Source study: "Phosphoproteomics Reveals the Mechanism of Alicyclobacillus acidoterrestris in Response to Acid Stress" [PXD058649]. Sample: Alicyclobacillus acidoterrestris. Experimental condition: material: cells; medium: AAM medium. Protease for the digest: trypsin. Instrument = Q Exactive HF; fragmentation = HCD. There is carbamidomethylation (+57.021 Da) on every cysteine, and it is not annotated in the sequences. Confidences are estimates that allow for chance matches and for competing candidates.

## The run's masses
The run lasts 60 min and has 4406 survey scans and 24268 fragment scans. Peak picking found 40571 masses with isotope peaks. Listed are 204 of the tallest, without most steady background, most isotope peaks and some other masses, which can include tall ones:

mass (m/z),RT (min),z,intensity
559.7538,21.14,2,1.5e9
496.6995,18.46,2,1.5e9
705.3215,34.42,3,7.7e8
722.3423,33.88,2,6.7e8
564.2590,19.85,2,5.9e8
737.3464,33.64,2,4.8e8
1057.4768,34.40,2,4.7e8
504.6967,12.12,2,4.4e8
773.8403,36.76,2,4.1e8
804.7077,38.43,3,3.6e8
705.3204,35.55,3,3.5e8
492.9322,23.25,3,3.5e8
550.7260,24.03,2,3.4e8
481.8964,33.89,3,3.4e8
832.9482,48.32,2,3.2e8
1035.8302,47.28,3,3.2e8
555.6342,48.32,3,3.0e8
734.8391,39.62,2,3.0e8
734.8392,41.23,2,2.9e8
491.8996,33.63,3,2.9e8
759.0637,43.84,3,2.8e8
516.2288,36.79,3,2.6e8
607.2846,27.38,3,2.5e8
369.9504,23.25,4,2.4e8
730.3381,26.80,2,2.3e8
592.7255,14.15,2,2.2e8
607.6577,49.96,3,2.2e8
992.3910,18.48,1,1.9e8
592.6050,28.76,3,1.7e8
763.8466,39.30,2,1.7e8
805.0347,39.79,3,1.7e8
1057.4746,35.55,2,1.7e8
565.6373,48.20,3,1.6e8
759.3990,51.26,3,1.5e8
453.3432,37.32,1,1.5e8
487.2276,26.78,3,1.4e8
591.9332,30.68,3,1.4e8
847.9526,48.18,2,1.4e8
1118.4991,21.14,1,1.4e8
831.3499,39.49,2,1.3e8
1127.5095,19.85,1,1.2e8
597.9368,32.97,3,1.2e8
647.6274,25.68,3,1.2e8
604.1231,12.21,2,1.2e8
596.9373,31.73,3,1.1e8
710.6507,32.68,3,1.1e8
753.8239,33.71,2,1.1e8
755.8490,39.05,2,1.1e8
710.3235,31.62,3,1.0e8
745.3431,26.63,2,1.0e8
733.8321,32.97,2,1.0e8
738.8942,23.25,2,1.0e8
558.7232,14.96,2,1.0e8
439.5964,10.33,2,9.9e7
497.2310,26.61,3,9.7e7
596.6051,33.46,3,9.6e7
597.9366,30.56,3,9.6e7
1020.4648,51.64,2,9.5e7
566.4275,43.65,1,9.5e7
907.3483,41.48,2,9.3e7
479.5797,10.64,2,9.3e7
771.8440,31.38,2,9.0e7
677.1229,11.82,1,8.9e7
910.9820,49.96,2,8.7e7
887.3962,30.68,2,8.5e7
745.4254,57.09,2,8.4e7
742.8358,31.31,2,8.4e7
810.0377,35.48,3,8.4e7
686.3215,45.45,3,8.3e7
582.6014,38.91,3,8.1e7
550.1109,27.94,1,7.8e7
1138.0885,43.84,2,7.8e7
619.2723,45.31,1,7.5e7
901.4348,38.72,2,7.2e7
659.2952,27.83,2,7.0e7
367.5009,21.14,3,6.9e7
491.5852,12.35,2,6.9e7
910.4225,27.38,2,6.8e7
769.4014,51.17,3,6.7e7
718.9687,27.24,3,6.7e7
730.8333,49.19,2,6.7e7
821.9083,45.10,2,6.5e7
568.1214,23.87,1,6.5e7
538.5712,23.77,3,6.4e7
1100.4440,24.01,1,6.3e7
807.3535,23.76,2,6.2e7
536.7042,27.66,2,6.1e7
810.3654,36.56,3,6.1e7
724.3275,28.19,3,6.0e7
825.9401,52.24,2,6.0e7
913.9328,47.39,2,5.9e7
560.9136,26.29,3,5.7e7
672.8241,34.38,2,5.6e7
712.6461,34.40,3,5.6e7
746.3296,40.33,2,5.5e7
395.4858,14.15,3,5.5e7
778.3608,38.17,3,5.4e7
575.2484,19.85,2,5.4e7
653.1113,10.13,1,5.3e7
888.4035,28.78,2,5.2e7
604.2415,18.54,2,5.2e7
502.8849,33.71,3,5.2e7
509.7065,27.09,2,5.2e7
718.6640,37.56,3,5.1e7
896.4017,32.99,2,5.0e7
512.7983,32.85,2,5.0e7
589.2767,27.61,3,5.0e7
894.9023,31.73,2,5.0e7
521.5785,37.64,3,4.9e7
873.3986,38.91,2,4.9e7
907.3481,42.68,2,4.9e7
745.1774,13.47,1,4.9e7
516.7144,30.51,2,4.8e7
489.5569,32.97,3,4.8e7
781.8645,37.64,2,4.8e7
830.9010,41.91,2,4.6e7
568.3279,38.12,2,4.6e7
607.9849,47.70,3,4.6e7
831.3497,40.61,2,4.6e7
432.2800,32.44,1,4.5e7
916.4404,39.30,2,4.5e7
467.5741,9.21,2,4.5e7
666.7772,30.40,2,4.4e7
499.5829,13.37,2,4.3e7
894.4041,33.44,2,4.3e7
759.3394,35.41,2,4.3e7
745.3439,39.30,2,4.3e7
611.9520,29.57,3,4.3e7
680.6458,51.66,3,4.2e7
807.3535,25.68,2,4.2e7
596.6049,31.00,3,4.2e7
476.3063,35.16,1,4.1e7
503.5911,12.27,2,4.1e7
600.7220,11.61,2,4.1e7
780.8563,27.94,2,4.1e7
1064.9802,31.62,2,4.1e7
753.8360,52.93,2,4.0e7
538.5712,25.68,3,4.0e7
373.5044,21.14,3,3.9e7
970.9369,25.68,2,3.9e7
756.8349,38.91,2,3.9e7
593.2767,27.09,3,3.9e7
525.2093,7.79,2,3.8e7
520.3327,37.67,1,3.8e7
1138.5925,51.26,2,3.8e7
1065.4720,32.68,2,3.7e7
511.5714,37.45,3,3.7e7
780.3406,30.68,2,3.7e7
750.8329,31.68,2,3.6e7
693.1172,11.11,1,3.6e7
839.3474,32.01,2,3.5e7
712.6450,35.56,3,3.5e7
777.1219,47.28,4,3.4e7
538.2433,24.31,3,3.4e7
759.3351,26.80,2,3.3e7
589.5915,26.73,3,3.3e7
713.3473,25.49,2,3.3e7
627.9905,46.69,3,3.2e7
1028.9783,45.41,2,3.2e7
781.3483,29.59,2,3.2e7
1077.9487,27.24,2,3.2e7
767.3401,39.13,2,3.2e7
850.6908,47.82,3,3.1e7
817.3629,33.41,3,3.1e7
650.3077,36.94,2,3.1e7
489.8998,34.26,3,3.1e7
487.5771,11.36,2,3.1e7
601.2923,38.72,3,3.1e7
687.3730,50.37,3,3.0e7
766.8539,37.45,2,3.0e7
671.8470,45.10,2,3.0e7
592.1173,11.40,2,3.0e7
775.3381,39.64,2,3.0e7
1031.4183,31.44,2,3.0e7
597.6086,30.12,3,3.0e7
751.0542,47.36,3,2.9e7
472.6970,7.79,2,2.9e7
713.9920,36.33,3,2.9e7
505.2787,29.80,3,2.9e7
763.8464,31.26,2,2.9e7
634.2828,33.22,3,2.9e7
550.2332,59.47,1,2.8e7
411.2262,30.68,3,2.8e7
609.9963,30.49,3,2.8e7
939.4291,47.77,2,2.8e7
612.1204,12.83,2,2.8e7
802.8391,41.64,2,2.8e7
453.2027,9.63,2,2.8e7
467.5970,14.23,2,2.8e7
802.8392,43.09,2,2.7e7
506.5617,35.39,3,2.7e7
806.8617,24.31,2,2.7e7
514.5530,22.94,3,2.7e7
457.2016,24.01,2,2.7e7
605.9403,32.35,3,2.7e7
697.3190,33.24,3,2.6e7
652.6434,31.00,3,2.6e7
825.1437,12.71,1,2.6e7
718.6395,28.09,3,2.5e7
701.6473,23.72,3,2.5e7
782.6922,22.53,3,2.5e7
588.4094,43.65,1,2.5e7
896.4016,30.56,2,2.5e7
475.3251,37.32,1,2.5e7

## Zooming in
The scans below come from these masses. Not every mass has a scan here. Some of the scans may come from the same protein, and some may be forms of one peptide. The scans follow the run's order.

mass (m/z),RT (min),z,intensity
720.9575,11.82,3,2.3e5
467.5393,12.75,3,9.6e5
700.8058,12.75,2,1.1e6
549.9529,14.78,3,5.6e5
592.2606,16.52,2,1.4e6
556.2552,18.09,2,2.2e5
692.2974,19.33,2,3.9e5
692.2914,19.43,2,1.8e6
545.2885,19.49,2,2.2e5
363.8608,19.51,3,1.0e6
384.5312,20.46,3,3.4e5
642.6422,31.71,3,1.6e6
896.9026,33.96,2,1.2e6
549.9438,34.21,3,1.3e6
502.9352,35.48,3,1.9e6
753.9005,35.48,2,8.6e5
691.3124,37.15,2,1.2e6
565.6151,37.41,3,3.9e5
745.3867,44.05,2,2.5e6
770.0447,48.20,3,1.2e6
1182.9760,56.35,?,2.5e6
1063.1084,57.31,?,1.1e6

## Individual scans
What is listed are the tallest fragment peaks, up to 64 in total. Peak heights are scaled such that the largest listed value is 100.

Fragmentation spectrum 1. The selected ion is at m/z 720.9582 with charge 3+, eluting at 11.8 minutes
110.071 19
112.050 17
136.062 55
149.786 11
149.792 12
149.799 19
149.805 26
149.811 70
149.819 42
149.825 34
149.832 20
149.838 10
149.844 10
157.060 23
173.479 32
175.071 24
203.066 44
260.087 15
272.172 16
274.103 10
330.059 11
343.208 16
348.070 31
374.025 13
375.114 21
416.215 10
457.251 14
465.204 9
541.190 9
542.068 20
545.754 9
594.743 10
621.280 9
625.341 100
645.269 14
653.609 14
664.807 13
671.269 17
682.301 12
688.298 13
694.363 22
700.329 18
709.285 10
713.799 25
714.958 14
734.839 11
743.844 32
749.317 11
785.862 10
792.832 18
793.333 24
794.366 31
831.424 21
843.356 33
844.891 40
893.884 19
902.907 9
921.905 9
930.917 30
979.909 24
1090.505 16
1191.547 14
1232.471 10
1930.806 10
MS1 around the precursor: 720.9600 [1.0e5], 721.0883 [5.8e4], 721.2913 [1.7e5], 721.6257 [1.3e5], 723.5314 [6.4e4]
Peak labels:
* 272.172 = y2 +PR
* 343.208 = y3 +A
* 457.251 = y4 +N
* 625.341 = y6 +PA
* 465.204 = y8²⁺ +HS(+79.97)
* 594.743 = y11²⁺ +SGD
* 645.269 = y12²⁺ +T
* 713.799 = y13²⁺ +H
* 749.317 = y14²⁺ +A
* 792.832 = y15²⁺ +S
* 843.356 = y16²⁺ +T
* 893.884 = y17²⁺ +T
* 979.909 = y19²⁺ +GD
* 653.609 = y19³⁺
* 203.066 = b2 +SD
* 260.087 = b3 +G
* 375.114 = b4 +D
* 1232.471 = b13
* 694.363 = y7-H3PO4
* 831.424 = y8-H3PO4
* 416.215 = y8-H3PO4²⁺
* 1090.505 = y11-H3PO4
* 545.754 = y11-H3PO4²⁺
* 1191.547 = y12-H3PO4
* 664.807 = y13-H3PO4²⁺
* 700.329 = y14-H3PO4²⁺
* 743.844 = y15-H3PO4²⁺
* 794.366 = y16-H3PO4²⁺
* 844.891 = y17-H3PO4²⁺
* 930.917 = y19-H3PO4²⁺
* 175.071 = a2
* 688.298 = p-H3PO4³⁺
* 714.958 = p-H2O³⁺
* 274.103 = int. GDT
* 110.071 = Imm-H
* 793.333 = y15²⁺ M+1
Hits: {"SDGDTTSAHTSGDHS(+79.97)PANAPR": 0.99}

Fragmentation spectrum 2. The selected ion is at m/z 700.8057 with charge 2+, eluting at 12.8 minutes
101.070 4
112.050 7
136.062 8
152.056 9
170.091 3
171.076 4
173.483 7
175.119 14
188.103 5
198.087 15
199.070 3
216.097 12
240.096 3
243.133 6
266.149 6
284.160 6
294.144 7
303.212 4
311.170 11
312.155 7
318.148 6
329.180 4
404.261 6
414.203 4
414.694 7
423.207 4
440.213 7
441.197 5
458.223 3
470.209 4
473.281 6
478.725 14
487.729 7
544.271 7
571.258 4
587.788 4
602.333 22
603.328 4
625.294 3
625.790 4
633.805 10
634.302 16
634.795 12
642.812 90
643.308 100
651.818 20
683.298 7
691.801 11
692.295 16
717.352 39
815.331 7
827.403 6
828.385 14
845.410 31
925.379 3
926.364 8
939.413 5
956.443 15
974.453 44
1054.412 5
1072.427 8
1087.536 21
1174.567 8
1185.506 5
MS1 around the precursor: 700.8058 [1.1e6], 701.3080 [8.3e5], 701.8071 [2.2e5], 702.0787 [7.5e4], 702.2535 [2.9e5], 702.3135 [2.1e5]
Peak labels:
* 175.119 = y1 +R
* 303.212 = y2 +K
* 404.261 = y3 +T
* 571.258 = y4 +S(+79.97)
* 815.331 = y6 +DE
* 1072.427 = y8 +EQ
* 1185.506 = y9 +I
* 216.097 = b2 +QS
* 329.180 = b3 +I
* 458.223 = b4 +E
* 473.281 = y4-H3PO4
* 717.352 = y6-H3PO4
* 845.410 = y7-H3PO4
* 925.379 = y7-H2O
* 926.364 = y7-NH3
* 423.207 = y7-H3PO4²⁺
* 974.453 = y8-H3PO4
* 1054.412 = y8-H2O
* 487.729 = y8-H3PO4²⁺
* 1087.536 = y9-H3PO4
* 544.271 = y9-H3PO4²⁺
* 1174.567 = y10-H3PO4
* 587.788 = y10-H3PO4²⁺
* 198.087 = b2-H2O
* 199.070 = b2-NH3
* 311.170 = b3-H2O
* 312.155 = b3-NH3
* 440.213 = b4-H2O
* 441.197 = b4-NH3
* 683.298 = b6-H2O
* 101.070 = a1
* 188.103 = a2
* 651.818 = p-H3PO4²⁺
* 691.801 = p-H2O²⁺
* 692.295 = p-NH3²⁺
* 243.133 = int. IE
Hits: {"QSIEQDES(+79.97)TKR": 0.95}

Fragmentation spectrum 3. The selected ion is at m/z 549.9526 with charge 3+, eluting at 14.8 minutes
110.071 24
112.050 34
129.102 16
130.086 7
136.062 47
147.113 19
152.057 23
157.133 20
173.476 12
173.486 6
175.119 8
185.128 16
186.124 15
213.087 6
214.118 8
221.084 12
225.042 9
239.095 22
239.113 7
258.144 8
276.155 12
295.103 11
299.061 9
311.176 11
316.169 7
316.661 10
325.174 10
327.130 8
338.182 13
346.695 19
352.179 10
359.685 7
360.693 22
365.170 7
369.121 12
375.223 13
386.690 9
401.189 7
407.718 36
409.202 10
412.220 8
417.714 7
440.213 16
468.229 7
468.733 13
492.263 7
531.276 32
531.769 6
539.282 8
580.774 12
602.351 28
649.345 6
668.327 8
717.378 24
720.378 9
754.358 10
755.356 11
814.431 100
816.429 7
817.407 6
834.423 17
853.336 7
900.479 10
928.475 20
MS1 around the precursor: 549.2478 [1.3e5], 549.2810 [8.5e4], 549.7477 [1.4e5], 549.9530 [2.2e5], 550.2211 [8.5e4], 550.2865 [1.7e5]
Peak labels:
* 147.113 = y1 +K
* 276.155 = y2 +E
* 375.223 = y3 +V
* 602.351 = y6 +GGI
* 717.378 = y7 +D
* 814.431 = y8 +P
* 407.718 = y8²⁺
* 928.475 = y9 +N
* 239.113 = b2 +HT
* 649.345 = b6
* 325.174 = b6²⁺
* 720.378 = b7 +A
* 360.693 = b7²⁺
* 834.423 = b8 +N
* 417.714 = b8²⁺
* 580.774 = b12²⁺
* 129.102 = y1-H2O
* 130.086 = y1-NH3
* 258.144 = y2-H2O
* 316.169 = b6-H2O²⁺
* 316.661 = b6-NH3²⁺
* 352.179 = b7-NH3²⁺
* 409.202 = b8-NH3²⁺
* 213.087 = int. PD
* 327.130 = int. NPD
* 440.213 = int. PDGGI
* 539.282 = int. PDGGIV
* 110.071 = Imm-H
Hits: {"HTKPNAANPDGGIVEK": 0.99}

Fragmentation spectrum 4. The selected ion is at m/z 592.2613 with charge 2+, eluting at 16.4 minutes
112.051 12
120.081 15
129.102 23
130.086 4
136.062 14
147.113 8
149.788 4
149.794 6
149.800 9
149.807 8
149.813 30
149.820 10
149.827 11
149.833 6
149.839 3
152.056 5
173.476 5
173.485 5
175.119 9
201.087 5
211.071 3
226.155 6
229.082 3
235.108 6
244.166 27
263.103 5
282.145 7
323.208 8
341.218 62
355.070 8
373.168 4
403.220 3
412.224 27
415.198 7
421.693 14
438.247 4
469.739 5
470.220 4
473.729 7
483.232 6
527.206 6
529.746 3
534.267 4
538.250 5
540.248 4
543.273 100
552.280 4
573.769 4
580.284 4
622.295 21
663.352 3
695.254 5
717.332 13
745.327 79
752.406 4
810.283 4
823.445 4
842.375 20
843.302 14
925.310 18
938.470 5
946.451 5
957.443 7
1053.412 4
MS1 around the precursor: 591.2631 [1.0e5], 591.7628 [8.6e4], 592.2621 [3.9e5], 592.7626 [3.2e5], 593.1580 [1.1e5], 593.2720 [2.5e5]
Peak labels:
* 147.113 = y1 +K
* 244.166 = y2 +P
* 341.218 = y3 +P
* 263.103 = b2 +FD
* 843.302 = b7
* 129.102 = y1-H2O
* 130.086 = y1-NH3
* 226.155 = y2-H2O
* 323.208 = y3-H2O
* 752.406 = y7-H3PO4
* 823.445 = y8-H3PO4
* 412.224 = y8-H3PO4²⁺
* 938.470 = y9-H3PO4
* 469.739 = y9-H3PO4²⁺
* 745.327 = b7-H3PO4
* 373.168 = b7-H3PO4²⁺
* 842.375 = b8-H3PO4
* 421.693 = b8-H3PO4²⁺
* 470.220 = b9-H3PO4²⁺
* 235.108 = a2
* 543.273 = p-H3PO4²⁺
* 120.081 = Imm-F
Hits: {"FDAS(+79.97)RGEPPK": 0.98}

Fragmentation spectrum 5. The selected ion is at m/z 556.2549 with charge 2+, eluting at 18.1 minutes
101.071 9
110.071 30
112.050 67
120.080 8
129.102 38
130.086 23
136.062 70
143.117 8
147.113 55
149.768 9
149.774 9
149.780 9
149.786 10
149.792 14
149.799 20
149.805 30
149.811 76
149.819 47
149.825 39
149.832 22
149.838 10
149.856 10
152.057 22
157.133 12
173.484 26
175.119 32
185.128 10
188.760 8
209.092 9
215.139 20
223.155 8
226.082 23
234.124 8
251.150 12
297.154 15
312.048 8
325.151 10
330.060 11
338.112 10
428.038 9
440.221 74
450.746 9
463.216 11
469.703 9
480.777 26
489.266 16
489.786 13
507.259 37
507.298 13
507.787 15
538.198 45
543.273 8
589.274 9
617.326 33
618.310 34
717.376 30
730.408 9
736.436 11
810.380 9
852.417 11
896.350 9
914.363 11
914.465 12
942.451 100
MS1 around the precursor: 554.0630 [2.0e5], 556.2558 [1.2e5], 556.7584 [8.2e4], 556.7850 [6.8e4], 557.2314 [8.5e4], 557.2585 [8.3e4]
Peak labels:
* 147.113 = y1 +K
* 489.266 = y4 +ENV
* 618.310 = y5 +E
* 717.376 = y6 +V
* 129.102 = y1-H2O
* 130.086 = y1-NH3
* 914.465 = y8-H3PO4
* 297.154 = b3-H3PO4
* 507.259 = p-H3PO4²⁺
* 101.071 = Imm-Q
Hits: {"VS(+79.97)QVEENVK": 0.95}

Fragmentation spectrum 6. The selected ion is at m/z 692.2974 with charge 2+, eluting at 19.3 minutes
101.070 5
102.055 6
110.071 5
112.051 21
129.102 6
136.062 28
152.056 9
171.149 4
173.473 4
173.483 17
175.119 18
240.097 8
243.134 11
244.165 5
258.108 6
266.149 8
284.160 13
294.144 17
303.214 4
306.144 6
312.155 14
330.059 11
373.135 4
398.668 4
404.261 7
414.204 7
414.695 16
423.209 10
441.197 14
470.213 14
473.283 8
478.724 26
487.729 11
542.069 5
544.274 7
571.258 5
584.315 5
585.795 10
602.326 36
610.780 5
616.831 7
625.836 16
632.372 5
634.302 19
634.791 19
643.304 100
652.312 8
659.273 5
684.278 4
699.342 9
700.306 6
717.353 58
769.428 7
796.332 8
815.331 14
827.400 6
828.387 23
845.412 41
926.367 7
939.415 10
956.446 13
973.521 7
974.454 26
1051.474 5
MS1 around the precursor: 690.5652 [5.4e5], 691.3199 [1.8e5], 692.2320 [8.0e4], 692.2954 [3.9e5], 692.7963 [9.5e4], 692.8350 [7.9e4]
Against scan 2, the neutral mass is about 17.02 Da lighter. Recurring here: that scan's y1, y2, y3, y4 and y6. Moved by the same mass: that scan's b3 to 312.155, b4 to 441.197.
Peak labels:
* 175.119 = y1 +R
* 303.214 = y2 +K
* 404.261 = y3 +T
* 571.258 = y4 +S(+79.97)
* 700.306 = y5 +E
* 815.331 = y6 +D
* 312.155 = b3 +(-17.03)-QSI
* 441.197 = b4 +E
* 684.278 = b6 +QD
* 473.283 = y4-H3PO4
* 602.326 = y5-H3PO4
* 717.353 = y6-H3PO4
* 845.412 = y7-H3PO4
* 926.367 = y7-NH3
* 423.209 = y7-H3PO4²⁺
* 974.454 = y8-H3PO4
* 487.729 = y8-H3PO4²⁺
* 544.274 = y9-H3PO4²⁺
* 294.144 = b3-H2O
* 284.160 = a3
* 643.304 = p-H3PO4²⁺
* 240.097 = int. EQ-H2O
* 243.134 = int. IE
* 258.108 = int. EQ
* 373.135 = int. EQD
* 101.070 = Imm-Q
* 102.055 = Imm-E
Hits: {"(-17.03)-QSIEQDES(+79.97)TKR": 0.85}

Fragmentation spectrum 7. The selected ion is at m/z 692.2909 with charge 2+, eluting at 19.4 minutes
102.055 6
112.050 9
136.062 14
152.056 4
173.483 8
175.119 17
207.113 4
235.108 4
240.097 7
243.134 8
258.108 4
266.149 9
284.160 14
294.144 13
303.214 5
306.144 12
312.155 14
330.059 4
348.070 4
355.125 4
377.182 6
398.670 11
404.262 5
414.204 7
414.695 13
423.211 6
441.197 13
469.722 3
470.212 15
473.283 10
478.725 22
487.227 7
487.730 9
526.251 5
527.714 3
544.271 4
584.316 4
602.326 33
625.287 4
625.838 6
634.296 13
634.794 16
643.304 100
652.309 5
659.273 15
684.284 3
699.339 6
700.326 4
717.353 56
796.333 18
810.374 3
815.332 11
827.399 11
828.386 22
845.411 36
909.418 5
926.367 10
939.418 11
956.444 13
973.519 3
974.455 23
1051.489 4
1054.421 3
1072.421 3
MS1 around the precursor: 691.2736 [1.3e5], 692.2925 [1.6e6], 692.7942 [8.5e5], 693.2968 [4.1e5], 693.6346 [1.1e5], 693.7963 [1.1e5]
Same precursor as scan 6 and at about the same time. Recurring here: scan 6's b3, b4, b6, y1, y2, y3 and y6.
Peak labels:
* 175.119 = y1 +R
* 303.214 = y2 +K
* 404.262 = y3 +T
* 815.332 = y6 +DES(+79.97)
* 1072.421 = y8 +EQ
* 312.155 = b3 +(-17.03)-QSI
* 441.197 = b4 +E
* 684.284 = b6 +QD
* 473.283 = y4-H3PO4
* 602.326 = y5-H3PO4
* 717.353 = y6-H3PO4
* 845.411 = y7-H3PO4
* 926.367 = y7-NH3
* 423.211 = y7-H3PO4²⁺
* 974.455 = y8-H3PO4
* 1054.421 = y8-H2O
* 487.730 = y8-H3PO4²⁺
* 527.714 = y8-H2O²⁺
* 544.271 = y9-H3PO4²⁺
* 294.144 = b3-H2O
* 284.160 = a3
* 643.304 = p-H3PO4²⁺
* 240.097 = int. EQ-H2O
* 243.134 = int. IE
* 258.108 = int. EQ
* 102.055 = Imm-E
Hits: {"(-17.03)-QSIEQDES(+79.97)TKR": 0.95}

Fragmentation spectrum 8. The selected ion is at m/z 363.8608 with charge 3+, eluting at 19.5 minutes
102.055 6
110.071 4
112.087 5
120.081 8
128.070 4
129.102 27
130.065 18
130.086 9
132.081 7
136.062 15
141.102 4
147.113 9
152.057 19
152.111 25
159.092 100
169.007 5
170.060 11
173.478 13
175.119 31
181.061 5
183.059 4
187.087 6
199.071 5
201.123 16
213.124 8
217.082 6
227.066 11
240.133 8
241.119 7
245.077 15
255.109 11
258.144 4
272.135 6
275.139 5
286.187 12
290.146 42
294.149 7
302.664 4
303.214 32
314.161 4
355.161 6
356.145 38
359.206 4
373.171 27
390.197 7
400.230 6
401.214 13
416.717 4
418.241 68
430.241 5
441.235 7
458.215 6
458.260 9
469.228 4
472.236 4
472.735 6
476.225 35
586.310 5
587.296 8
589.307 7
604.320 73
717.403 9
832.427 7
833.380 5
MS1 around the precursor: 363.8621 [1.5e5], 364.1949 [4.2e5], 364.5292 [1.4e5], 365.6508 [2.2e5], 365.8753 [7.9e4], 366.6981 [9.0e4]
Peak labels:
* 147.113 = y1 +K
* 303.214 = y2 +R
* 152.111 = y2²⁺
* 418.241 = y3 +D
* 604.320 = y4 +W
* 302.664 = y4²⁺
* 717.403 = y5 +I
* 359.206 = y5²⁺
* 832.427 = y6 +D
* 416.717 = y6²⁺
* 258.144 = b2 +KE
* 373.171 = b3 +D
* 187.087 = b3²⁺
* 472.236 = b7²⁺
* 129.102 = y1-H2O
* 130.086 = y1-NH3
* 286.187 = y2-NH3
* 400.230 = y3-H2O
* 401.214 = y3-NH3
* 586.310 = y4-H2O
* 587.296 = y4-NH3
* 294.149 = y4-NH3²⁺
* 240.133 = b2-H2O
* 241.119 = b2-NH3
* 355.161 = b3-H2O
* 356.145 = b3-NH3
* 469.228 = b4-NH3
* 217.082 = int. ED-CO
* 227.066 = int. ED-H2O
* 245.077 = int. ED
* 272.135 = int. DR
* 458.215 = int. WDR
* 102.055 = Imm-E
* 112.087 = Imm-R-NH3
* 159.092 = Imm-W
Hits: {"KEDIWDRK": 0.99}

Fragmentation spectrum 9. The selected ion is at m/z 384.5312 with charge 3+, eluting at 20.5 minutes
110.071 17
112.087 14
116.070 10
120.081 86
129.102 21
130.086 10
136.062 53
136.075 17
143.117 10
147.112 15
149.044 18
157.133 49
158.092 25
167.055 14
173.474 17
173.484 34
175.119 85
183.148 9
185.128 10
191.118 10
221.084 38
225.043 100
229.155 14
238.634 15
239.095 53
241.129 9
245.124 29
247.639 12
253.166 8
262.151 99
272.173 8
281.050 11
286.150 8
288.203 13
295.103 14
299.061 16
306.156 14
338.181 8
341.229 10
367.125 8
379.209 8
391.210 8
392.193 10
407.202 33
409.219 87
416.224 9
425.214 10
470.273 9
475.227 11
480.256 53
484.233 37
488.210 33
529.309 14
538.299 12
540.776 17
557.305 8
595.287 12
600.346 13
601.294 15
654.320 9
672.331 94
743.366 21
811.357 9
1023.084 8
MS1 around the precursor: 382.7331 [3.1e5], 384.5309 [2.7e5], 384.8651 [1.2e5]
Peak labels:
* 175.119 = y1 +R
* 262.151 = y2 +S
* 409.219 = y3 +F
* 480.256 = y4 +A
* 595.287 = y5 +D
* 811.357 = y7 +ES
* 484.233 = y8²⁺ +R
* 540.776 = y9²⁺ +I
* 185.128 = b2 +AI
* 341.229 = b3 +R
* 470.273 = b4 +E
* 557.305 = b5 +S
* 672.331 = b6 +D
* 743.366 = b7 +A
* 158.092 = y1-NH3
* 245.124 = y2-NH3
* 391.210 = y3-H2O
* 392.193 = y3-NH3
* 475.227 = y8-H2O²⁺
* 654.320 = b6-H2O
* 157.133 = a2
* 529.309 = a5
* 286.150 = int. RE
* 488.210 = int. RESD
* 112.087 = Imm-R-NH3
* 120.081 = Imm-F
Hits: {"AIRESDAFSR": 0.99}

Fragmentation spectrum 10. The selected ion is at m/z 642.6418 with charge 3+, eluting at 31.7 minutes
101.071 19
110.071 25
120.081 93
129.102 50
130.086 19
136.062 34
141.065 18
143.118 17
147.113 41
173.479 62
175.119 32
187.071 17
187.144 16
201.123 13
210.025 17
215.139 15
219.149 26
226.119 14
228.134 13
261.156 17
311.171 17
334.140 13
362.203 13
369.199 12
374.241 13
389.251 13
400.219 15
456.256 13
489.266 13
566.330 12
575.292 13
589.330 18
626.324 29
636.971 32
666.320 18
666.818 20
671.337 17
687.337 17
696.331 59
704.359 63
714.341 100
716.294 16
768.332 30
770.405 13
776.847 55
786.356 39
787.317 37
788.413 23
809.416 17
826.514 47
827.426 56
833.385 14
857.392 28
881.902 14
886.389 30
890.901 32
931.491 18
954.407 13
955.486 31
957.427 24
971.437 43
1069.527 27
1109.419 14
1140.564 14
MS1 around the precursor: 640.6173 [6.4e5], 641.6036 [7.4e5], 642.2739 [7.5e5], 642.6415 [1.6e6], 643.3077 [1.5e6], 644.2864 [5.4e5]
Peak labels:
* 147.113 = y1 +K
* 261.156 = y2 +N
* 374.241 = y3 +L
* 489.266 = y4 +D
* 626.324 = y5 +H
* 786.356 = y6 +C
* 857.392 = y7 +A
* 971.437 = y8 +N
* 714.341 = b6
* 827.426 = b7 +I
* 955.486 = b8 +Q
* 1069.527 = b9 +N
* 1140.564 = b10 +A
* 776.847 = b13²⁺ +CHD
* 833.385 = b14²⁺ +L
* 129.102 = y1-H2O
* 130.086 = y1-NH3
* 954.407 = y8-NH3
* 696.331 = b6-H2O
* 809.416 = b7-H2O
* 881.902 = b15-NH3²⁺
* 636.971 = p-NH3³⁺
* 187.071 = int. AD
* 228.134 = int. LN
* 456.256 = int. LRAD
* 101.071 = Imm-Q
* 110.071 = Imm-H
Hits: {"EELRADIQNACHDLNK": 0.99}

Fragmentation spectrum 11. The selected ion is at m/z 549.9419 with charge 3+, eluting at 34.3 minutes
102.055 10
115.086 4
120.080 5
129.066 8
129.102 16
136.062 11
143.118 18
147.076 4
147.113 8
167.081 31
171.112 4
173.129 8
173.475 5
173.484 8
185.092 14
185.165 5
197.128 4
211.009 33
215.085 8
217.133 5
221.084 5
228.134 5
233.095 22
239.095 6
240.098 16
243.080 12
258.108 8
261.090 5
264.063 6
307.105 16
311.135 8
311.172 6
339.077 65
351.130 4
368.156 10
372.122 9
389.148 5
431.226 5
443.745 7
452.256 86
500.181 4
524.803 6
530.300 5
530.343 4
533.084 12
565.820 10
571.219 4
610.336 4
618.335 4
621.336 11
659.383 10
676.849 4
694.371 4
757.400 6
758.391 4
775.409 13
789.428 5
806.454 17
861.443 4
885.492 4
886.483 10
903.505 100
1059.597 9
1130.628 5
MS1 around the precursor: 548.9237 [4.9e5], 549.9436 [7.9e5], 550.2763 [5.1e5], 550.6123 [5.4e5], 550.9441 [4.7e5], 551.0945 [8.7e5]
Peak labels:
* 147.113 = y1 +K
* 530.343 = y4 +RLN
* 659.383 = y5 +E
* 806.454 = y6 +F
* 903.505 = y7 +P
* 452.256 = y7²⁺
* 1059.597 = y9 +GV
* 530.300 = y9²⁺
* 1130.628 = y10 +A
* 565.820 = y10²⁺
* 694.371 = y12²⁺ +EQ
* 261.090 = b2 +EM
* 129.102 = y1-H2O
* 789.428 = y6-NH3
* 885.492 = y7-H2O
* 886.483 = y7-NH3
* 443.745 = y7-NH3²⁺
* 621.336 = y11-NH3²⁺
* 243.080 = b2-H2O
* 372.122 = b3-H2O
* 500.181 = b4-H2O
* 571.219 = b5-H2O
* 102.055 = a1
* 233.095 = a2
* 129.066 = int. AG
* 197.128 = int. VP
* 228.134 = int. LN
* 240.098 = int. EQ-H2O
* 258.108 = int. EQ
* 389.148 = int. MEQ
* 757.400 = int. PFERLN
* 120.080 = Imm-F
Hits: {"EMEQAGVPFERLNK": 0.99}

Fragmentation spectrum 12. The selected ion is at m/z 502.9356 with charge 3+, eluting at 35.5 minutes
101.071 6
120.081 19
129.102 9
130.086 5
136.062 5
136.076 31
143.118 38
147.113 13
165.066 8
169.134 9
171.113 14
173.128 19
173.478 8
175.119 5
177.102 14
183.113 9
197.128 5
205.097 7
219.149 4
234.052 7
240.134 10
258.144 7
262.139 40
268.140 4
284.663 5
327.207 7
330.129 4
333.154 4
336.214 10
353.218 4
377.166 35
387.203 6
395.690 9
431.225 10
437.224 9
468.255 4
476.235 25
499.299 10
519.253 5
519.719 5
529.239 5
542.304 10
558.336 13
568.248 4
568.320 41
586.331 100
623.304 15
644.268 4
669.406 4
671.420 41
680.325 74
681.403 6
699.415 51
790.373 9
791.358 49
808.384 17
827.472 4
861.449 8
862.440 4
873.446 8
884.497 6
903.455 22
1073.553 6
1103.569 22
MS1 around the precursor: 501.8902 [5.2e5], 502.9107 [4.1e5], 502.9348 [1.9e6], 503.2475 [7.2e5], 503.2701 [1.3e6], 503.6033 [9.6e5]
Peak labels:
* 147.113 = y1 +K
* 262.139 = y2 +D
* 377.166 = y3 +D
* 476.235 = y4 +V
* 623.304 = y5 +F
* 680.325 = y6 +G
* 808.384 = y7 +Q
* 499.299 = b4
* 586.331 = b5 +S
* 699.415 = b6 +I
* 827.472 = b7 +Q
* 884.497 = b8 +G
* 129.102 = y1-H2O
* 130.086 = y1-NH3
* 790.373 = y7-H2O
* 791.358 = y7-NH3
* 395.690 = y7-H2O²⁺
* 903.455 = y8-H2O
* 268.140 = b2-NH3
* 568.320 = b5-H2O
* 284.663 = b5-H2O²⁺
* 681.403 = b6-H2O
* 101.071 = a1
* 558.336 = a5
* 671.420 = a6
* 177.102 = int. GF-CO
* 205.097 = int. GF
* 330.129 = int. VDD
* 333.154 = int. QGF
* 120.081 = Imm-F
Hits: {"QRLTSIQGFVDDK": 0.99}

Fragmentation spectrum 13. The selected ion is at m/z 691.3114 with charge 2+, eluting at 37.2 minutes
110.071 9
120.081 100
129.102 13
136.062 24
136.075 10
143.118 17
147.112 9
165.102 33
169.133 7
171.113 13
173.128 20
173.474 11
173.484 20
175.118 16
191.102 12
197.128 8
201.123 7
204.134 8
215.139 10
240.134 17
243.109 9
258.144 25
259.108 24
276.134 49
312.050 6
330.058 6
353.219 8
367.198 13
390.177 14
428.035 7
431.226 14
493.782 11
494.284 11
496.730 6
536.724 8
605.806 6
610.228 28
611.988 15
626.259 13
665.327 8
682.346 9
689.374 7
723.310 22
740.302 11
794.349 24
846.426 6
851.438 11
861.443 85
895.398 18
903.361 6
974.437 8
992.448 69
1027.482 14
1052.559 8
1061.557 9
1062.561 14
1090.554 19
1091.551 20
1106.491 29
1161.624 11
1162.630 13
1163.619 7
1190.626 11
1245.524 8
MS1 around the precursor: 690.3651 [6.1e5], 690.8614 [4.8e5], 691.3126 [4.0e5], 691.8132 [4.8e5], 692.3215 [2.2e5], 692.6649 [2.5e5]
Peak labels:
* 147.112 = y1 +K
* 204.134 = y2 +G
* 367.198 = y3 +Y
* 610.228 = y4 +Y(+79.97)
* 723.310 = y5 +L
* 794.349 = y6 +A
* 895.398 = y7 +T
* 992.448 = y8 +P
* 496.730 = y8²⁺
* 1106.491 = y9 +N
* 276.134 = b2 +FQ
* 390.177 = b3 +N
* 129.102 = y1-H2O
* 974.437 = y8-H2O
* 259.108 = b2-NH3
* 626.259 = int. PTALY(+79.97)
* 120.081 = Imm-F
* 136.075 = Imm-Y
Hits: {"FQNPTALY(+79.97)YGK": 0.95}

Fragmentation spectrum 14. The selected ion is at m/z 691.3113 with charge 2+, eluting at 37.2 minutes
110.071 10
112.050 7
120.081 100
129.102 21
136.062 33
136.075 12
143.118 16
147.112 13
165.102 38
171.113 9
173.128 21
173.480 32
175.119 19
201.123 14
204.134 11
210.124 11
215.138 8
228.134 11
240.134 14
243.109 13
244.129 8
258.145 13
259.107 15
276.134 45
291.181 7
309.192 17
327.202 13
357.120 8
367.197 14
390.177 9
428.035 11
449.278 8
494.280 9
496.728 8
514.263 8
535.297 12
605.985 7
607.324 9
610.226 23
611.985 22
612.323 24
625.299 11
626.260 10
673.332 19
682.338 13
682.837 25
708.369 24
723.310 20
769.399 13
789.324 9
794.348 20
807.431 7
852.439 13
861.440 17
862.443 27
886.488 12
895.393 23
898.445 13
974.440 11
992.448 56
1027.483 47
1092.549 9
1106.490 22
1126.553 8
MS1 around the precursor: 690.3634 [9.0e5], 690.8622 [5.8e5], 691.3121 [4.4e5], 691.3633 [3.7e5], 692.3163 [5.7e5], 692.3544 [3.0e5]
The same precursor as scan 13 and at about the same time. The peaks in common include scan 13's y3, y4, y5, y6, y7, y8, y8²⁺ and y9.
Peak labels:
* 147.112 = y1 +K
* 204.134 = y2 +G
* 367.197 = y3 +Y
* 610.226 = y4 +Y(+79.97)
* 723.310 = y5 +L
* 794.348 = y6 +A
* 895.393 = y7 +T
* 992.448 = y8 +P
* 496.728 = y8²⁺
* 1106.490 = y9 +N
* 276.134 = b2 +FQ
* 390.177 = b3 +N
* 129.102 = y1-H2O
* 974.440 = y8-H2O
* 259.107 = b2-NH3
* 626.260 = int. PTALY(+79.97)
* 789.324 = int. PTALY(+79.97)Y
* 120.081 = Imm-F
* 136.075 = Imm-Y
Hits: {"FQNPTALY(+79.97)YGK": 0.98}

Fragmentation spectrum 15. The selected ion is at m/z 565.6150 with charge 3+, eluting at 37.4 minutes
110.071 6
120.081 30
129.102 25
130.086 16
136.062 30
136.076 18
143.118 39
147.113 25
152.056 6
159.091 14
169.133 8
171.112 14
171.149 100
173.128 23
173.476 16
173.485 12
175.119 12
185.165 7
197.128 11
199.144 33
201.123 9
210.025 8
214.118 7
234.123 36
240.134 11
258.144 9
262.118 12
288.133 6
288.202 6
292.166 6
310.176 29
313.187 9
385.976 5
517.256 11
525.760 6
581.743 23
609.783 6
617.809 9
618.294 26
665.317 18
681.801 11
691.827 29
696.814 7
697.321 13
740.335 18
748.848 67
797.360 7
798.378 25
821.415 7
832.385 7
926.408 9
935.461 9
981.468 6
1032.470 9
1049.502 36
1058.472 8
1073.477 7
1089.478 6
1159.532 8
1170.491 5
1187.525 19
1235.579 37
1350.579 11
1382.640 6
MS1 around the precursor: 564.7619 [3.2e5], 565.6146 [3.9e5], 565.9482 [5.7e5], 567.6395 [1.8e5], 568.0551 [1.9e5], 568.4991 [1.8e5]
Peak labels:
* 147.113 = y1 +K
* 310.176 = y2 +Y
* 665.317 = y5 +PEE
* 821.415 = y6 +R
* 935.461 = y7 +N
* 1049.502 = y8 +N
* 1235.579 = y9 +W
* 618.294 = y9²⁺
* 1382.640 = y10 +F
* 691.827 = y10²⁺
* 748.848 = y11²⁺ +N
* 798.378 = y12²⁺ +V
* 199.144 = b2 +VV
* 313.187 = b3 +N
* 129.102 = y1-H2O
* 130.086 = y1-NH3
* 292.166 = y2-H2O
* 1032.470 = y8-NH3
* 609.783 = y9-NH3²⁺
* 740.335 = y11-NH3²⁺
* 171.149 = a2
* 214.118 = int. VN
* 234.123 = int. NF-CO
* 262.118 = int. NF
* 120.081 = Imm-F
* 136.076 = Imm-Y
* 159.091 = Imm-W
Hits: {"VVNFWNNRPEEYK": 0.99}

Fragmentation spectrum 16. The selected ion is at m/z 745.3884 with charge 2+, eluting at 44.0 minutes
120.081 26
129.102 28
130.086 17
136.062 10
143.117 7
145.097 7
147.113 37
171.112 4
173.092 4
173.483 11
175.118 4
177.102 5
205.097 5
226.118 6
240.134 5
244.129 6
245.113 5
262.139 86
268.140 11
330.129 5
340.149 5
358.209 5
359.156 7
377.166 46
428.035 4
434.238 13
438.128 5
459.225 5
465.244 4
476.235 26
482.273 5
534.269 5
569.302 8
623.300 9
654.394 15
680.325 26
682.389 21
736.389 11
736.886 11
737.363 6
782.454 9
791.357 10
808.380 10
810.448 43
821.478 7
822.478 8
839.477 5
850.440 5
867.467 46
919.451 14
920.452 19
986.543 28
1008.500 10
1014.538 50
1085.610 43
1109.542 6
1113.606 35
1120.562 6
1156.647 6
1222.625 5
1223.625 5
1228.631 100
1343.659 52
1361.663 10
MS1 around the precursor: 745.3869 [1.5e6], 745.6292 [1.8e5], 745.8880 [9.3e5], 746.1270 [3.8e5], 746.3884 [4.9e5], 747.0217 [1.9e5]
Compared with scan 12, the neutral mass is about 17.02 Da lighter. Shared peaks include scan 12's y1, y2, y3, y4, y5, y6 and y7. Shifted by that mass: that scan's b4 to 482.273, b5 to 569.302, b6 to 682.389, b7 to 810.448, b8 to 867.467.
Peak labels:
* 147.113 = y1 +K
* 262.139 = y2 +D
* 377.166 = y3 +D
* 476.235 = y4 +V
* 623.300 = y5 +F
* 680.325 = y6 +G
* 808.380 = y7 +Q
* 1008.500 = y9 +SI
* 1109.542 = y10 +T
* 1222.625 = y11 +L
* 268.140 = b2 +(-17.03)-QR
* 482.273 = b4 +LT
* 569.302 = b5 +S
* 682.389 = b6 +I
* 810.448 = b7 +Q
* 867.467 = b8 +G
* 434.238 = b8²⁺
* 1014.538 = b9 +F
* 1113.606 = b10 +V
* 1228.631 = b11 +D
* 1343.659 = b12 +D
* 129.102 = y1-H2O
* 130.086 = y1-NH3
* 244.129 = y2-H2O
* 245.113 = y2-NH3
* 359.156 = y3-H2O
* 791.357 = y7-NH3
* 465.244 = b4-NH3
* 850.440 = b8-NH3
* 654.394 = a6
* 782.454 = a7
* 839.477 = a8
* 986.543 = a9
* 1085.610 = a10
* 177.102 = int. GF-CO
* 205.097 = int. GF
* 330.129 = int. VDD
* 120.081 = Imm-F
* 1223.625 = y11 M+1
Hits: {"(-17.03)-QRLTSIQGFVDDK": 0.99}

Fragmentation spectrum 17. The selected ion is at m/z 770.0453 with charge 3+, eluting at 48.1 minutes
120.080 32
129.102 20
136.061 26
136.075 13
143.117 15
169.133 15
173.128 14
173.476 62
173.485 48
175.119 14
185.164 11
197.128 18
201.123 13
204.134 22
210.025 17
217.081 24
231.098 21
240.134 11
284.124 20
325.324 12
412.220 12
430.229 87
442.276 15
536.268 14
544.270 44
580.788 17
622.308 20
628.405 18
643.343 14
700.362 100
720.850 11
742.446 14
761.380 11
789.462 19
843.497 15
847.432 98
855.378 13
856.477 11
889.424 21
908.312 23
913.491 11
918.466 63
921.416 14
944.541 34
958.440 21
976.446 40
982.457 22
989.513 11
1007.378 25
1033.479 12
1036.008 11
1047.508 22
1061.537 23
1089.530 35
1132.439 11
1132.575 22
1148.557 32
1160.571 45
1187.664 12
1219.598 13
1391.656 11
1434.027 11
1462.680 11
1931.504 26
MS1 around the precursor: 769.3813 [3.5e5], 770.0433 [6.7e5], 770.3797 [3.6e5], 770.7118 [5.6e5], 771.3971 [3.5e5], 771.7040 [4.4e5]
Peak labels:
* 204.134 = y2 +GK
* 430.229 = y4 +PE
* 544.270 = y5 +N
* 643.343 = y6 +V
* 700.362 = y7 +G
* 847.432 = y8 +F
* 918.466 = y9 +A
* 1047.508 = y10 +E
* 1148.557 = y11 +T
* 1219.598 = y12 +A
* 989.513 = y19²⁺
* 217.081 = b2 +SE
* 976.446 = b9
* 1089.530 = b10 +L
* 1160.571 = b11 +A
* 580.788 = b11²⁺
* 129.102 = y1-H2O
* 412.220 = y4-H2O
* 958.440 = b9-H2O
* 536.268 = b10-H2O²⁺
* 622.308 = b12-H2O²⁺
* 1061.537 = a10
* 1132.575 = a11
* 173.128 = int. SL-CO
* 201.123 = int. SL
* 231.098 = int. TE
* 284.124 = int. PEG
* 120.080 = Imm-F
Hits: {"SENPSRFASLATEAFGVNPEGK": 0.99}

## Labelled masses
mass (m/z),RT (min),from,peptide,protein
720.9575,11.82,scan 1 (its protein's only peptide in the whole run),SDGDTTSAHTSGDHS(+79.97)PANAPR,ABC-F family ATP-binding cassette domain-containing protein (T0BTR3) (rests on one peptide)
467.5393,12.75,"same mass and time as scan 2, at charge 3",QSIEQDES(+79.97)TKR,YlbF family regulator (T0C4L8)
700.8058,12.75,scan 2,QSIEQDES(+79.97)TKR,YlbF family regulator (T0C4L8)
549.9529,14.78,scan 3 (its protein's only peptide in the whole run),HTKPNAANPDGGIVEK,rplX (rests on one peptide)
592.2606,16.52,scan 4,FDAS(+79.97)RGEPPK,MBL fold metallo-hydrolase (T0CRV2)
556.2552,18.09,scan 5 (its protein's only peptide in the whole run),VS(+79.97)QVEENVK,Aldo/keto reductase family protein (T0D308) (rests on one peptide)
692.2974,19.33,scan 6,(-17.03)-QSIEQDES(+79.97)TKR,YlbF family regulator (T0C4L8)
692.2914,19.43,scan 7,(-17.03)-QSIEQDES(+79.97)TKR,YlbF family regulator (T0C4L8)
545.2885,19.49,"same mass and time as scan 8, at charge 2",KEDIWDRK,DUF262 domain-containing protein (T0BUJ6)
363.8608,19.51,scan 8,KEDIWDRK,DUF262 domain-containing protein (T0BUJ6)
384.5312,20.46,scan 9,AIRESDAFSR,YlbF family regulator (T0C4L8)
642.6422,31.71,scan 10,EELRADIQNACHDLNK,DUF262 domain-containing protein (T0BUJ6)
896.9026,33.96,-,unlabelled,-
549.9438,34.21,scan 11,EMEQAGVPFERLNK,MBL fold metallo-hydrolase (T0CRV2)
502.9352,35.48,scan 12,QRLTSIQGFVDDK,DUF262 domain-containing protein (T0BUJ6)
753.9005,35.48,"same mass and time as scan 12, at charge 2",QRLTSIQGFVDDK,DUF262 domain-containing protein (T0BUJ6)
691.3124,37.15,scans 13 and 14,FQNPTALY(+79.97)YGK,Iron-containing alcohol dehydrogenase (T0D1F9)
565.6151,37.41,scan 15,VVNFWNNRPEEYK,DUF262 domain-containing protein (T0BUJ6)
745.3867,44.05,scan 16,(-17.03)-QRLTSIQGFVDDK,DUF262 domain-containing protein (T0BUJ6)
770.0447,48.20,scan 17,SENPSRFASLATEAFGVNPEGK,Iron-containing alcohol dehydrogenase (T0D1F9)
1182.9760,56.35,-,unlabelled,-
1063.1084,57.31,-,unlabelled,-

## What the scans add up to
- Scans 2, 6, 7 and 9: 2 peptides of YlbF family regulator (K1I37_18225, T0C4L8). These scans cover residues 13-22 and 28-38 of its 125 residues.
- Scans 4 and 11: 2 peptides of MBL fold metallo-hydrolase (K1I37_03415, T0CRV2). These scans cover residues 52-65 and 111-120 of its 229 residues.
- Scans 8, 10, 12, 15 and 16: 4 peptides of DUF262 domain-containing protein (K1I37_01985, T0BUJ6). These scans cover residues 30-37, 71-83, 223-238 and 282-294 of its 349 residues.
- Scans 13, 14 and 17: 2 peptides of Iron-containing alcohol dehydrogenase (K1I37_07155, T0D1F9). These scans cover residues 6-16 and 299-320 of its 388 residues.